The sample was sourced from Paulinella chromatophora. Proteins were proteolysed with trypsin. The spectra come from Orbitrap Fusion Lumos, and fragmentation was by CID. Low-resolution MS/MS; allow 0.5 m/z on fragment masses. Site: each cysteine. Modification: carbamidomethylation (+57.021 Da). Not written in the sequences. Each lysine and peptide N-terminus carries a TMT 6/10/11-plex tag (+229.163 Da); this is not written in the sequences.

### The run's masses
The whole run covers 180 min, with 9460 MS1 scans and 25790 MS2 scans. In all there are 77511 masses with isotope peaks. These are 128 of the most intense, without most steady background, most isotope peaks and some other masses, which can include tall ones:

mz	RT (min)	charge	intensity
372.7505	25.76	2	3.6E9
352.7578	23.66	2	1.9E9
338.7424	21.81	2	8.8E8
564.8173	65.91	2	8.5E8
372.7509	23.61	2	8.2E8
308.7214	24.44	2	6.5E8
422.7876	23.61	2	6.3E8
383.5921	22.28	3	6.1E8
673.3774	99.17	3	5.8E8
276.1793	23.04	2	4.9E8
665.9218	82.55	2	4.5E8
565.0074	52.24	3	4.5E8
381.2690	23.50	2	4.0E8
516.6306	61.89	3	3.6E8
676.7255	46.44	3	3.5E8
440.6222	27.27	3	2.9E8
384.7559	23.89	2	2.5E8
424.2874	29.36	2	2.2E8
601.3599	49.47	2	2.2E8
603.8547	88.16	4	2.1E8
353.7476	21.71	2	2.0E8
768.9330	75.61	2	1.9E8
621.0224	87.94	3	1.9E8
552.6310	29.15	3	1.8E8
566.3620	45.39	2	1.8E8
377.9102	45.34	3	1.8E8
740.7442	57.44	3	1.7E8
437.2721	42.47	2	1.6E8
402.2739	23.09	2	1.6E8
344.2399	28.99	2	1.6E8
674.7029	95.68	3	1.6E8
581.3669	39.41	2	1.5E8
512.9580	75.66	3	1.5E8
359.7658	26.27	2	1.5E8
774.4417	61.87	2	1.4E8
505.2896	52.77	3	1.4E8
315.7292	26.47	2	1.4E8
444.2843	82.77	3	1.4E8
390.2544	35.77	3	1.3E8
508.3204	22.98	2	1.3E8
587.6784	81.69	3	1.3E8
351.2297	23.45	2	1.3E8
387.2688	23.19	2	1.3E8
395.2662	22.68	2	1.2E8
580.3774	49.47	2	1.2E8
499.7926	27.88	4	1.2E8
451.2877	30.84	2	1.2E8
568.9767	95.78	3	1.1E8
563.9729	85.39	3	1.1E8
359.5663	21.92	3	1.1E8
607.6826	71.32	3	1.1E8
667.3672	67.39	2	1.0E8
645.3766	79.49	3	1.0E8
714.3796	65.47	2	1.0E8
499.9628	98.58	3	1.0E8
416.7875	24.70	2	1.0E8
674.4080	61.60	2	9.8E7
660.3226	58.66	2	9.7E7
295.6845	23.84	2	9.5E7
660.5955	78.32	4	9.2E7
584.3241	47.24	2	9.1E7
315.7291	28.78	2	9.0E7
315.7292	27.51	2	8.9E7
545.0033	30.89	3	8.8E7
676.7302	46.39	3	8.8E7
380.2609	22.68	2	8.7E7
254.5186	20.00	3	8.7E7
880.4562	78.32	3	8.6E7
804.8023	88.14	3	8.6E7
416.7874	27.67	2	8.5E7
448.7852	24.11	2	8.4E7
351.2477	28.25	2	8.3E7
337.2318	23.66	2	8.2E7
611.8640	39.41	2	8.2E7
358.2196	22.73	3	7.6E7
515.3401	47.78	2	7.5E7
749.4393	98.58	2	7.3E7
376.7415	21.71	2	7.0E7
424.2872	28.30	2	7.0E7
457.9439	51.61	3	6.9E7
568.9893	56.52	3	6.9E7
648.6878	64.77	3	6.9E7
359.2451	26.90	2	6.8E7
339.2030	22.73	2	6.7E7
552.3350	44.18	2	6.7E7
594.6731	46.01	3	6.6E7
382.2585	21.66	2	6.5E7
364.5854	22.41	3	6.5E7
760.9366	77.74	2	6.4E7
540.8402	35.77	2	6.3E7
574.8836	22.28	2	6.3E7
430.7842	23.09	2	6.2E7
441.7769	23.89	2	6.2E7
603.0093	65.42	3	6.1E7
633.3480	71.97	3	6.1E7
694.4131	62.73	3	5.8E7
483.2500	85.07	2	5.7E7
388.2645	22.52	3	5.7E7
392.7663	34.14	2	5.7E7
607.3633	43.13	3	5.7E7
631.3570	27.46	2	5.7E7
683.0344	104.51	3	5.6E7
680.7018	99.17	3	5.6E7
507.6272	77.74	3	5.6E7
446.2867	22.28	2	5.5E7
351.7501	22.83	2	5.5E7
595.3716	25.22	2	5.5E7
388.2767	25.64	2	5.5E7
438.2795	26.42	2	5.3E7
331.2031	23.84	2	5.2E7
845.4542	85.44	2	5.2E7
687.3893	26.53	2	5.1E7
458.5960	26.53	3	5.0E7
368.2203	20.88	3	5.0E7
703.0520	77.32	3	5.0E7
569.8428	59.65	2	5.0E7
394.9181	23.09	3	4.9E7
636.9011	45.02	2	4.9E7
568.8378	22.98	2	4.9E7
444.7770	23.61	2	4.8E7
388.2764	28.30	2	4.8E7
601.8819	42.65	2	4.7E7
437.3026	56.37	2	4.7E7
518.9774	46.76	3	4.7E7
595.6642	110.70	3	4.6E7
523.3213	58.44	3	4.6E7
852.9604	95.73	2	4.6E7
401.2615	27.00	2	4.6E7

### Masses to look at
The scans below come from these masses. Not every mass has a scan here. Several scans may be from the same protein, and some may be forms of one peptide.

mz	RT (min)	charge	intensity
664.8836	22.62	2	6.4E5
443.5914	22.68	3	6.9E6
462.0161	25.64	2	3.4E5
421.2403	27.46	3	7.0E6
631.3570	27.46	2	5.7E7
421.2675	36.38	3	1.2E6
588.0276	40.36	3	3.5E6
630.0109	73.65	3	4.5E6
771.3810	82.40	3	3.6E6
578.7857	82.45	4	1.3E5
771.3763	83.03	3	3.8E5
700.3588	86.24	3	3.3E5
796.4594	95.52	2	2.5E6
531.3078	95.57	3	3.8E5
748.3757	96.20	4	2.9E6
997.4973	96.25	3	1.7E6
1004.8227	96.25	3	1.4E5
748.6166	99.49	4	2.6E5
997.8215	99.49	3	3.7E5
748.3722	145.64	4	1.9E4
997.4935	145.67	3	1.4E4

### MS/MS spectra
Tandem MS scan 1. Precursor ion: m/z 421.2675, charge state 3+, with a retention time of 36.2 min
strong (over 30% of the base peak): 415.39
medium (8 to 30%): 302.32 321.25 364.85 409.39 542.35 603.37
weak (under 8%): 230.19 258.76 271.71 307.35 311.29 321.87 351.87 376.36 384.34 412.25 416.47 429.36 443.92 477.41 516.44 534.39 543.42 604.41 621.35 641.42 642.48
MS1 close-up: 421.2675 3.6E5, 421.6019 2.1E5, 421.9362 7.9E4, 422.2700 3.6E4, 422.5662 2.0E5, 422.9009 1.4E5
Proposed sequence: AQIVSGTK
Estimated confidence: 0.99
Labelled peaks:
y1: 376.36
y2: 477.41
y3: 534.39
y4: 621.35
b3: 542.35
b4: 641.42
b4++: 321.25
b5++: 364.85
b7++: 443.92
y3-H2O: 516.44
y4-H2O: 603.37
y4-H2O++: 302.32
b6-H2O++: 384.34
p-H2O+++: 415.39
b3 13C: 543.42
b4 13C: 642.48

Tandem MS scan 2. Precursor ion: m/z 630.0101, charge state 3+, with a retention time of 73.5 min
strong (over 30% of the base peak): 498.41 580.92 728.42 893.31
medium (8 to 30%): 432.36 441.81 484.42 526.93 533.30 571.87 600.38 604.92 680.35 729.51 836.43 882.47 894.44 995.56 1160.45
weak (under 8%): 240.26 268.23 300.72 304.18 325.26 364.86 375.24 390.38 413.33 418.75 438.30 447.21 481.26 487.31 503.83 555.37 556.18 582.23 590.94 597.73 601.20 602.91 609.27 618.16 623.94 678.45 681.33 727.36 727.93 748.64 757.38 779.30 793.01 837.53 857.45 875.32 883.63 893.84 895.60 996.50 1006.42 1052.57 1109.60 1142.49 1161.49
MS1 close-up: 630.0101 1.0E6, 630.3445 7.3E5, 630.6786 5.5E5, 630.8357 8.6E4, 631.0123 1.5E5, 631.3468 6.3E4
Proposed sequence: LSGIQPGIGGVM[Oxidation]TGAER
Estimated confidence: 0.99
Labelled peaks:
y2: 304.18
y3: 375.24
y4: 432.36
y5: 533.30
y6: 680.35
y7: 779.30
y8: 836.43
y8++: 418.75
y9: 893.31
y9++: 447.21
y10: 1006.42
y10++: 503.83
y12: 1160.45
y12++: 580.92
b3: 487.31
b4: 600.38
b5: 728.42
b7: 882.47
b7++: 441.81
b8: 995.56
b8++: 498.41
b9: 1052.57
b9++: 526.93
b10: 1109.60
b10++: 555.37
b11++: 604.92
b12++: 678.45
b14++: 757.38
b15++: 793.01
b16++: 857.45
y12-H2O++: 571.87
b4 13C: 601.20
y6 13C: 681.33
b5 13C: 729.51
y8 13C: 837.53
b7 13C: 883.63
b8 13C: 996.50
y12 13C: 1161.49

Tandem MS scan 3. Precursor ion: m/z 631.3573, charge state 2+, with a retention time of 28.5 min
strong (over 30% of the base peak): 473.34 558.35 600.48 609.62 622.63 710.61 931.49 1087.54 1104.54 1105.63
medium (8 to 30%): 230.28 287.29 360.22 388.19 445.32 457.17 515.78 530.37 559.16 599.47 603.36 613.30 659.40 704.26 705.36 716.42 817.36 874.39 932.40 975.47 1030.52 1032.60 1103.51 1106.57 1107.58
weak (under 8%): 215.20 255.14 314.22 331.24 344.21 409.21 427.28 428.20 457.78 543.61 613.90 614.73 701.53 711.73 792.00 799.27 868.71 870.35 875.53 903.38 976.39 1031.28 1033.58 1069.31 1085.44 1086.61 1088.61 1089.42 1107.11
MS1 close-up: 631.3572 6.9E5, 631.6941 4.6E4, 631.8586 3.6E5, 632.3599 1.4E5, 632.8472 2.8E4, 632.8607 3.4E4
Proposed sequence: GTGITGTNVGR
Estimated confidence: 0.99
Labelled peaks:
y3: 331.24
y6: 603.36
y7: 704.26
y8: 817.36
y8++: 409.21
y9: 874.39
y10: 975.47
b1: 287.29
b2: 388.19
b4: 558.35
b5: 659.40
b6: 716.42
b8: 931.49
b9: 1030.52
b10: 1087.54
y3-NH3: 314.22
a2: 360.22
a4: 530.37
y4 or b3: 445.32
p-H2O++: 622.63
b4 13C: 559.16
y7 13C: 705.36
y9 13C: 875.53
b8 13C: 932.40
y10 13C: 976.39
b10 13C: 1088.61

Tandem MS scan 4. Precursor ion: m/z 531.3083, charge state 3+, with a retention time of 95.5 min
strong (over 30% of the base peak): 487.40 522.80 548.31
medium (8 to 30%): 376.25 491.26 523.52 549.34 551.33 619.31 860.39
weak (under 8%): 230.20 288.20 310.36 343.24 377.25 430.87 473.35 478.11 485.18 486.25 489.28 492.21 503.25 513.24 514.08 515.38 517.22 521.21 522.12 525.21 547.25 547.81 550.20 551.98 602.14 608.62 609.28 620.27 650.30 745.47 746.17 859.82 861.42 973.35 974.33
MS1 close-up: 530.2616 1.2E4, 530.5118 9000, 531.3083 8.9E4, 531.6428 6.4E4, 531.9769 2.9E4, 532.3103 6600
Proposed sequence: ITGPFDIAGDK
Estimated confidence: 0.99
Labelled peaks:
y1: 376.25
y2: 491.26
y3: 548.31
y4: 619.31
y4++: 310.36
b6: 860.39
b6++: 430.87
b7++: 487.40
b8++: 522.80
b9++: 551.33
b10++: 609.28
y1 13C: 377.25
y2 13C: 492.21
y3 13C: 549.34
y4 13C: 620.27
b6 13C: 861.42

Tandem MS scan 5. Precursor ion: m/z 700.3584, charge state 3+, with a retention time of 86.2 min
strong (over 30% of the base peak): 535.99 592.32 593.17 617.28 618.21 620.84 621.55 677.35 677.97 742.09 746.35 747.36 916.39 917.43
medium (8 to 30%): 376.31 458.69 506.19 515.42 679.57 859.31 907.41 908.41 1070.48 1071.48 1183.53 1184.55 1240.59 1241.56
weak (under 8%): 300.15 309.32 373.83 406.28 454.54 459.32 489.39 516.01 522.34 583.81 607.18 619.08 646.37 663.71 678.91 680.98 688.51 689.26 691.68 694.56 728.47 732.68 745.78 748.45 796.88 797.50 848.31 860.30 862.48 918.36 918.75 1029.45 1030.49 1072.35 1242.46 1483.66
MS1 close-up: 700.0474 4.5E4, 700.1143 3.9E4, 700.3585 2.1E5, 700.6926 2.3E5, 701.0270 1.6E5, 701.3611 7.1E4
Proposed sequence: YLTGDQYLGIEPNSSGR
Estimated confidence: 0.99
Labelled peaks:
y4: 406.28
y6: 617.28
y6++: 309.32
y7: 746.35
y7++: 373.83
y8: 859.31
y9: 916.39
y9++: 458.69
y10: 1029.45
y10++: 515.42
y15++: 797.50
b3: 607.18
b6: 907.41
b7: 1070.48
b8: 1183.53
b8++: 592.32
b9: 1240.59
b9++: 620.84
b10++: 677.35
b11++: 742.09
b4-H2O: 646.37
b2 or y10-H2O++: 506.19
y6 13C: 618.21
y7 13C: 747.36
y8 13C: 860.30
y9 13C: 917.43
y10 13C: 1030.49
b7 13C: 1071.48

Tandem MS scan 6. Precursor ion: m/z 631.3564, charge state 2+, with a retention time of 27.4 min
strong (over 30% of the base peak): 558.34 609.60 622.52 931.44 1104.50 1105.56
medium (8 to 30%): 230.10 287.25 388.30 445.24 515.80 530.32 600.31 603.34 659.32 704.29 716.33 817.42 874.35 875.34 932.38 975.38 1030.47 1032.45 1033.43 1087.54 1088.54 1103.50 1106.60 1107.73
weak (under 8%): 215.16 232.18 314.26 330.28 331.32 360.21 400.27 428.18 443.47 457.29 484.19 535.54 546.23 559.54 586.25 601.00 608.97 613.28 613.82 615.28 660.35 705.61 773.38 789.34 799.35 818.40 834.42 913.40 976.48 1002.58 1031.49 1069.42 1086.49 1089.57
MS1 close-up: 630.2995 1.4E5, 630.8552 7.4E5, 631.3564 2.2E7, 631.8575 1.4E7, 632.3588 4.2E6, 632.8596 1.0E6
The same precursor as scan 3. The peaks in common include that scan's b6, b8, b9, b10, y6, y7, y9 and y10.
Proposed sequence: GTGITGTNVGR
Estimated confidence: 0.99
Labelled peaks:
y2: 232.18
y5: 546.23
y6: 603.34
y7: 704.29
y9: 874.35
y10: 975.38
b1: 287.25
b2: 388.30
b4: 558.34
b5: 659.32
b6: 716.33
b8: 931.44
b9: 1030.47
b10: 1087.54
y2-NH3: 215.16
y6-NH3: 586.25
b8-H2O: 913.40
a2: 360.21
a4: 530.32
a9: 1002.58
y4 or b3: 445.24
y8 or b7: 817.42
p-H2O++: 622.52
b4 13C: 559.54
b5 13C: 660.35
y9 13C: 875.34
b8 13C: 932.38
y10 13C: 976.48
b9 13C: 1031.49
b10 13C: 1088.54

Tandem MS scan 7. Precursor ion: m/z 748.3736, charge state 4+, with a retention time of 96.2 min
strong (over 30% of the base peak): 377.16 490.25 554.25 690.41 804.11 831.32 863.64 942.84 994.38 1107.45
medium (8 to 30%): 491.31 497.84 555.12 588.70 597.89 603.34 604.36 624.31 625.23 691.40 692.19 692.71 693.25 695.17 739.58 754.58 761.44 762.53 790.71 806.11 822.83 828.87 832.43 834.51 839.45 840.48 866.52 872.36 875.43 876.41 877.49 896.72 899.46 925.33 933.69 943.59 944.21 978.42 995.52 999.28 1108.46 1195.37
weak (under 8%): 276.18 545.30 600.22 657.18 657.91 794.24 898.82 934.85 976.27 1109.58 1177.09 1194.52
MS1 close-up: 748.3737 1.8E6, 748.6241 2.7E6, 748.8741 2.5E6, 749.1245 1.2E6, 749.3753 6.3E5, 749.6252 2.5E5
Proposed sequence: NVTGTEYISANQVADYCNASIITTR
Estimated confidence: 0.99
Labelled peaks:
y2: 276.18
y3: 377.16
y4: 490.25
y5: 603.34
y6: 690.41
y7: 761.44
y8: 875.43
y10++: 600.22
y11++: 657.18
y12++: 693.25
y15++: 863.64
y16++: 898.82
y17++: 942.84
y18++: 999.28
y21++: 1195.37
b6: 831.32
b7: 994.38
b8: 1107.45
b8++: 554.25
b12++: 754.58
b13++: 804.11
b14++: 839.45
b16++: 978.42
y4 13C: 491.31
y5 13C: 604.36
y6 13C: 691.40
b6 13C: 832.43
y8 13C: 876.41
b7 13C: 995.52
b8 13C: 1108.46

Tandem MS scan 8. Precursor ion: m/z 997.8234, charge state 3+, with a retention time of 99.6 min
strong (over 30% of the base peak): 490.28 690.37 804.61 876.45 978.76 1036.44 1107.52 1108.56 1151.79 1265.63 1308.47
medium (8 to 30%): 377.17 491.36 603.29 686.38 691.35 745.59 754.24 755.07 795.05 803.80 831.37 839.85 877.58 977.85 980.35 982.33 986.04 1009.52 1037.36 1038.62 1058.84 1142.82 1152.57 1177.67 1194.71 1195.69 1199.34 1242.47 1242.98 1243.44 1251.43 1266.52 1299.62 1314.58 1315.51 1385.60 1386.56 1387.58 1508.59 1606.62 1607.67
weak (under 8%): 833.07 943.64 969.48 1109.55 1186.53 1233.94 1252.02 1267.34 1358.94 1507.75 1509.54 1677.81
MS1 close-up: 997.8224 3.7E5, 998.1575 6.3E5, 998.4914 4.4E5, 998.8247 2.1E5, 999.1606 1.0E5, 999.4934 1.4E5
Against scan 7, the neutral mass is about 0.98 Da heavier. Shared peaks include scan 7's b12++, b13++, b14++, b16++, y3, y4, y5 and y6.
Proposed sequence: NVTGTEYISANQVADYCN[Deamidated]ASIITTR
Estimated confidence: 0.70
Other contenders: something else (0.30)
Labelled peaks:
y3: 377.17
y4: 490.28
y5: 603.29
y6: 690.37
y8: 876.45
y9: 1036.44
y11: 1314.58
y12: 1385.60
b6: 831.37
b8: 1107.52
b10: 1265.63
b12: 1507.75
b12++: 754.24
b13++: 803.80
b14: 1677.81
b14++: 839.85
b16++: 978.76
b17++: 1058.84
b19++: 1151.79
b21++: 1251.43
b22++: 1308.47
b23++: 1358.94
b12-H2O++: 745.59
b13-H2O++: 795.05
b16-H2O++: 969.48
b21-H2O++: 1242.47
b9 or b20++: 1194.71
y4 13C: 491.36
y6 13C: 691.35
y8 13C: 877.58
y9 13C: 1037.36
b8 13C: 1108.56
b10 13C: 1266.52
y12 13C: 1386.56

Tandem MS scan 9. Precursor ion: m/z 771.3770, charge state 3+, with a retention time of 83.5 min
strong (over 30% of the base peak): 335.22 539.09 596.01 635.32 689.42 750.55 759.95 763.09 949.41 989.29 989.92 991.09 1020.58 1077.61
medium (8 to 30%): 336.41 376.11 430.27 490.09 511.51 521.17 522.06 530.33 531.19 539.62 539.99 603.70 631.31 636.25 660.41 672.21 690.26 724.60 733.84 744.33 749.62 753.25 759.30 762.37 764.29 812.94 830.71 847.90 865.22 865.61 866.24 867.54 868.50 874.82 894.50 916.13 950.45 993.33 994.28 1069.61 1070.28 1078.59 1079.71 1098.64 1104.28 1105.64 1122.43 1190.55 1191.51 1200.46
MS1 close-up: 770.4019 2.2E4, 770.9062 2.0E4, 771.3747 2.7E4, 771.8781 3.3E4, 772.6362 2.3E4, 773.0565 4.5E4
Proposed sequence: TVTGTPYAGLEQTENWCR
Estimated confidence: 0.99
Labelled peaks:
y2: 335.22
y3: 521.17
y4: 635.32
y5: 764.29
y7: 993.33
y8: 1122.43
b2: 430.27
b5: 689.42
b7: 949.41
b8: 1020.58
b9: 1077.61
b9++: 539.09
b10++: 596.01
b11++: 660.41
b12++: 724.60
b16++: 989.92
b17++: 1069.61
b9-H2O++: 530.33
y4 13C: 636.25
b5 13C: 690.26
b7 13C: 950.45
b9 13C: 1078.59

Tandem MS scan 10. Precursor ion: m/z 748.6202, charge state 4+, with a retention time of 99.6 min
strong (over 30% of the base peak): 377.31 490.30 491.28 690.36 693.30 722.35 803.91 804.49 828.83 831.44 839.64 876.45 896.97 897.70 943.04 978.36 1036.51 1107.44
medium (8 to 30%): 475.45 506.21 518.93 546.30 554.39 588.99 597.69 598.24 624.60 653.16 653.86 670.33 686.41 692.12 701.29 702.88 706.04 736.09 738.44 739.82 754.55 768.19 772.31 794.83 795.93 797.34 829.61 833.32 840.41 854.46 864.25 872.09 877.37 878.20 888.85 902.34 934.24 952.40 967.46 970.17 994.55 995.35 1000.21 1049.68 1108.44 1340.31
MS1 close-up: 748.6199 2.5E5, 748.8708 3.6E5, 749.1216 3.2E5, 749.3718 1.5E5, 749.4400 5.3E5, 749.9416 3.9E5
Against scan 7, the neutral mass is about 0.99 Da heavier. Shared peaks include scan 7's b13++, b14++, b16++, y3, y4, y6, y12++ and y17++.
Proposed sequence: NVTGTEYISANQVADYCN[Deamidated]ASIITTR
Estimated confidence: 0.85
Other contenders: something else (0.15)
Labelled peaks:
y3: 377.31
y4: 490.30
y6: 690.36
y8: 876.45
y9: 1036.51
y9++: 518.93
y12++: 693.30
y15++: 864.25
y17++: 943.04
b6: 831.44
b7: 994.55
b12++: 754.55
b13++: 803.91
b14++: 839.64
b15++: 896.97
b16++: 978.36
b17-H2O++: 1049.68
b8 or b18-H2O++: 1107.44
y4 13C: 491.28
y8 13C: 877.37

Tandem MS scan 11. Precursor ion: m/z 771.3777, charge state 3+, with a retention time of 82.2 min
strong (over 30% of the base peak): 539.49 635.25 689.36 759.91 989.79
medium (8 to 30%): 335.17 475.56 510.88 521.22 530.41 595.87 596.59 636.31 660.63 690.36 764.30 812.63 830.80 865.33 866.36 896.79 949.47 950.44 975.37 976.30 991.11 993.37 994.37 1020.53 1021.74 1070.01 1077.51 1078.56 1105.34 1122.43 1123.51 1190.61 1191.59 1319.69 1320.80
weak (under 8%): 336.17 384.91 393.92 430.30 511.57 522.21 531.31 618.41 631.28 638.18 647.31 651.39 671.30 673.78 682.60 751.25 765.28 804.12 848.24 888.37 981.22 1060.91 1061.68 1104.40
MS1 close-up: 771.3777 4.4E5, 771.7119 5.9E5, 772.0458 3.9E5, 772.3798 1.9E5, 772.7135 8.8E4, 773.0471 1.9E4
The same precursor as scan 9. Shared peaks include that scan's b16++, b17++, y2, y3, y4, y5, y7 and y8.
Proposed sequence: TVTGTPYAGLEQTENWCR
Estimated confidence: 0.99
Labelled peaks:
y2: 335.17
y3: 521.22
y4: 635.25
y5: 764.30
y6: 865.33
y7: 993.37
y8: 1122.43
y9++: 618.41
y13++: 812.63
b2: 430.30
b5: 689.36
b7: 949.47
b8: 1020.53
b8++: 510.88
b9: 1077.51
b9++: 539.49
b10: 1190.61
b10++: 595.87
b11: 1319.69
b11++: 660.63
b15++: 896.79
b16++: 989.79
b17++: 1070.01
y6-NH3: 848.24
y7-H2O: 975.37
y7-NH3: 976.30
y8-H2O: 1104.40
y8-NH3: 1105.34
b5-H2O: 671.30
b9-H2O++: 530.41
b11-H2O++: 651.39
y3 13C: 522.21
y4 13C: 636.31
b5 13C: 690.36
y5 13C: 765.28
y6 13C: 866.36
b7 13C: 950.44
y7 13C: 994.37
b9 13C: 1078.56
y8 13C: 1123.51
b10 13C: 1191.59

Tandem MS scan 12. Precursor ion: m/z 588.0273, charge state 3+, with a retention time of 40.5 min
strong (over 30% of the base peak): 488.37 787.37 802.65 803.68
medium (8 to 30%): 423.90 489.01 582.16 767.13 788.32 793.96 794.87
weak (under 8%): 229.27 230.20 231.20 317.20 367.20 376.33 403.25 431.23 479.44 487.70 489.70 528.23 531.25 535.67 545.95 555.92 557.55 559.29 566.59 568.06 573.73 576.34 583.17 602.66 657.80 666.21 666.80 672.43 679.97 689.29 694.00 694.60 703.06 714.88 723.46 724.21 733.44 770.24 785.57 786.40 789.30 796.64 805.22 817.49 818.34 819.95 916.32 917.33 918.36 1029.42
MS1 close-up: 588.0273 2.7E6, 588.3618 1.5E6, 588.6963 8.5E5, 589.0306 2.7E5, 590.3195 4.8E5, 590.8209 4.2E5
Proposed sequence: SNQIDEIKK
Estimated confidence: 0.99
Labelled peaks:
y1: 376.33
y2: 733.44
y2++: 367.20
y3++: 423.90
y4++: 488.37
y5++: 545.95
y6++: 602.66
y8++: 723.46
b3: 559.29
b4: 672.43
b5: 787.37
b6: 916.32
b8++: 694.00
y4-H2O++: 479.44
p-H2O+++: 582.16
b5 13C: 788.32
b6 13C: 917.33

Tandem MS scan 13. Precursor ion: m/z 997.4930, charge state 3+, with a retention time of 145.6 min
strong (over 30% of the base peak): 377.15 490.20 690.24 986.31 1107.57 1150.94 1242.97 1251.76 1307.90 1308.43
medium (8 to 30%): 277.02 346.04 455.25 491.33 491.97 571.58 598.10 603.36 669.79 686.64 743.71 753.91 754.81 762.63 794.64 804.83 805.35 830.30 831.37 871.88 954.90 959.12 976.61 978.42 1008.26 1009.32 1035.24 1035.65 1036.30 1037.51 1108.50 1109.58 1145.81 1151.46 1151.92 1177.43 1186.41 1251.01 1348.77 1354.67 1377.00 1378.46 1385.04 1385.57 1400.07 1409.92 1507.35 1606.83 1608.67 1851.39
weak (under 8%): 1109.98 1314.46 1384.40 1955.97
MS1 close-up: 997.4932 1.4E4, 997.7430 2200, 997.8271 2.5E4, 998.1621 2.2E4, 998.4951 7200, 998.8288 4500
The same neutral mass as scan 7, at another charge, but 49 min later. Recurring here: that scan's b6, b8, b12++, b16++, y3, y4, y5 and y6.
Proposed sequence: NVTGTEYISANQVADYCNASIITTR
Estimated confidence: 0.90
Labelled peaks:
y3: 377.15
y4: 490.20
y5: 603.36
y6: 690.24
b6: 831.37
b8: 1107.57
b12++: 754.81
b13: 1606.83
b16: 1955.97
b16++: 978.42
b19++: 1150.94
b21++: 1251.01
b22++: 1307.90
b14-H2O++: 830.30
y4 13C: 491.33
b8 13C: 1108.50

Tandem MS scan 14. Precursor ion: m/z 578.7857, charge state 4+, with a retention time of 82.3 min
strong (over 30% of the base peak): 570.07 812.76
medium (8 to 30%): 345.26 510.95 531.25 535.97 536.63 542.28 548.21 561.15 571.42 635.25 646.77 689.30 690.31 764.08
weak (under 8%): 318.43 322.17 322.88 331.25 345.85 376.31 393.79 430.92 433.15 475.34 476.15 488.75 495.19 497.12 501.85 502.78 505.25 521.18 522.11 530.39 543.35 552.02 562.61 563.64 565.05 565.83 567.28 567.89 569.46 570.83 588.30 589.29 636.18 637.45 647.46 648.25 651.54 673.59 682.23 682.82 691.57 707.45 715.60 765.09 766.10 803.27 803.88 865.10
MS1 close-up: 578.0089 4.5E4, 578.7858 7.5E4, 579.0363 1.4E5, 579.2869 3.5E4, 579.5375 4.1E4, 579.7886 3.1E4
Same neutral mass as scan 11, at another charge and at about the same time. Recurring here: scan 11's b5, b8++, y3, y4 and y13++.
Proposed sequence: TVTGTPYAGLEQTENWCR
Estimated confidence: 0.99
Labelled peaks:
y3: 521.18
y4: 635.25
y10++: 646.77
y11++: 682.23
y13++: 812.76
b1: 331.25
b3: 531.25
b4: 588.30
b5: 689.30
b5++: 345.26
b8++: 510.95
y12++ or y5: 764.08
y4 13C: 636.18
b5 13C: 690.31

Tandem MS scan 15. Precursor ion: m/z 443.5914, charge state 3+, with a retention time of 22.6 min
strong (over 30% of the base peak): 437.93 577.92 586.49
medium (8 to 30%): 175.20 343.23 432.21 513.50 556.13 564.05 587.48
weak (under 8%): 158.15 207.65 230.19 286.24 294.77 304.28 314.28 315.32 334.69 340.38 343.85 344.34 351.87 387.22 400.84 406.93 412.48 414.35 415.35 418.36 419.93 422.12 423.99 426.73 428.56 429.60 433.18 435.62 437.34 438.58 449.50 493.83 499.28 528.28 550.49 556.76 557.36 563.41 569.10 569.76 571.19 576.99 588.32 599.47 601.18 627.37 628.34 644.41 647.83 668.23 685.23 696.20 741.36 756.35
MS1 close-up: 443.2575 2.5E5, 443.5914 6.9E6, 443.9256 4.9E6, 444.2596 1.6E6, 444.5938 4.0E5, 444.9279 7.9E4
Proposed sequence: LVNANRQER
Estimated confidence: 0.95
Labelled peaks:
y1: 175.20
y2: 304.28
y3: 432.21
y4++: 294.77
y5++: 351.87
y8++: 493.83
b1: 343.23
b3: 556.13
b4: 627.37
b5: 741.36
b7++: 513.50
b8++: 577.92
a1: 315.32
p-H2O+++: 437.93
y3 13C: 433.18
b4 13C: 628.34

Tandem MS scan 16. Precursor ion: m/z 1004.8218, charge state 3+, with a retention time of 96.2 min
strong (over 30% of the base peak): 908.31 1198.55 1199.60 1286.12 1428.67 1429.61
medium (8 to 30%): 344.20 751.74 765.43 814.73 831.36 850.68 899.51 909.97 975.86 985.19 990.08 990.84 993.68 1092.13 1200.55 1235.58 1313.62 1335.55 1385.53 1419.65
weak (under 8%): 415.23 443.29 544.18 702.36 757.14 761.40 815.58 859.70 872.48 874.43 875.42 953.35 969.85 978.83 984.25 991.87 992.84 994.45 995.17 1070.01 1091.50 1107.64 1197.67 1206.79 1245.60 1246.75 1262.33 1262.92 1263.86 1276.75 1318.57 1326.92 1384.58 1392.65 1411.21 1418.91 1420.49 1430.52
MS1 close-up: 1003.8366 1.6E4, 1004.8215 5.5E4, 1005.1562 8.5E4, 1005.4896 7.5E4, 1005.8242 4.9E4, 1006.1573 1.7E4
Proposed sequence: unassigned

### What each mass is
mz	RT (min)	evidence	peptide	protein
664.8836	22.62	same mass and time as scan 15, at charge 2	LVNANRQER	Carboxysome shell protein (A6YIN1)
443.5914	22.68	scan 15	LVNANRQER	Carboxysome shell protein (A6YIN1)
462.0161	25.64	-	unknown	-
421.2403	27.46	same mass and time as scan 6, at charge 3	GTGITGTNVGR	Carboxysome shell protein (A6YIN1)
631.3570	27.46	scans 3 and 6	GTGITGTNVGR	Carboxysome shell protein (A6YIN1)
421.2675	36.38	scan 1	AQIVSGTK	Carboxysome shell protein (A6YIN1)
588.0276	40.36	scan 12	SNQIDEIKK	Carboxysome shell protein (A6YIN1)
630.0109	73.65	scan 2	LSGIQPGIGGVM[Oxidation]TGAER	Carboxysome shell protein (A6YIN1)
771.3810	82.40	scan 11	TVTGTPYAGLEQTENWCR	Carboxysome shell protein (A6YIN1)
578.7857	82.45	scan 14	TVTGTPYAGLEQTENWCR	Carboxysome shell protein (A6YIN1)
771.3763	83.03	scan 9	TVTGTPYAGLEQTENWCR	Carboxysome shell protein (A6YIN1)
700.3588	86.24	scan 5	YLTGDQYLGIEPNSSGR	Carboxysome shell protein (A6YIN1)
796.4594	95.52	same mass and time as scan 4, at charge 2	ITGPFDIAGDK	Carboxysome shell protein (A6YIN1)
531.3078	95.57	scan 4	ITGPFDIAGDK	Carboxysome shell protein (A6YIN1)
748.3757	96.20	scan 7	NVTGTEYISANQVADYCNASIITTR	Carboxysome shell protein (A6YIN1)
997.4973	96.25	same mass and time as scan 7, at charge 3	NVTGTEYISANQVADYCNASIITTR	Carboxysome shell protein (A6YIN1)
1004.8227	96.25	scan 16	unknown	-
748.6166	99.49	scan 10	NVTGTEYISANQVADYCN[Deamidated]ASIITTR	Carboxysome shell protein (A6YIN1)
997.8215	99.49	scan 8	NVTGTEYISANQVADYCN[Deamidated]ASIITTR (uncertain)	Carboxysome shell protein (A6YIN1), if the peptide is right
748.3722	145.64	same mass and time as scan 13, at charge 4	NVTGTEYISANQVADYCNASIITTR	Carboxysome shell protein (A6YIN1)
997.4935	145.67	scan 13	NVTGTEYISANQVADYCNASIITTR	Carboxysome shell protein (A6YIN1)

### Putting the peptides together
- Scans 1, 2, 3, 4, 5, 6, 7, 9, 10, 11, 12, 13, 14 and 15: 9 peptides of Carboxysome shell protein (PCC_0910, A6YIN1, Paulinella chromatophora). These scans cover residues 361-385, 419-435, 448-458, 507-514, 531-557, 570-586, 639-647 and 661-671 of its 792 residues. Scan 8 may belong here too.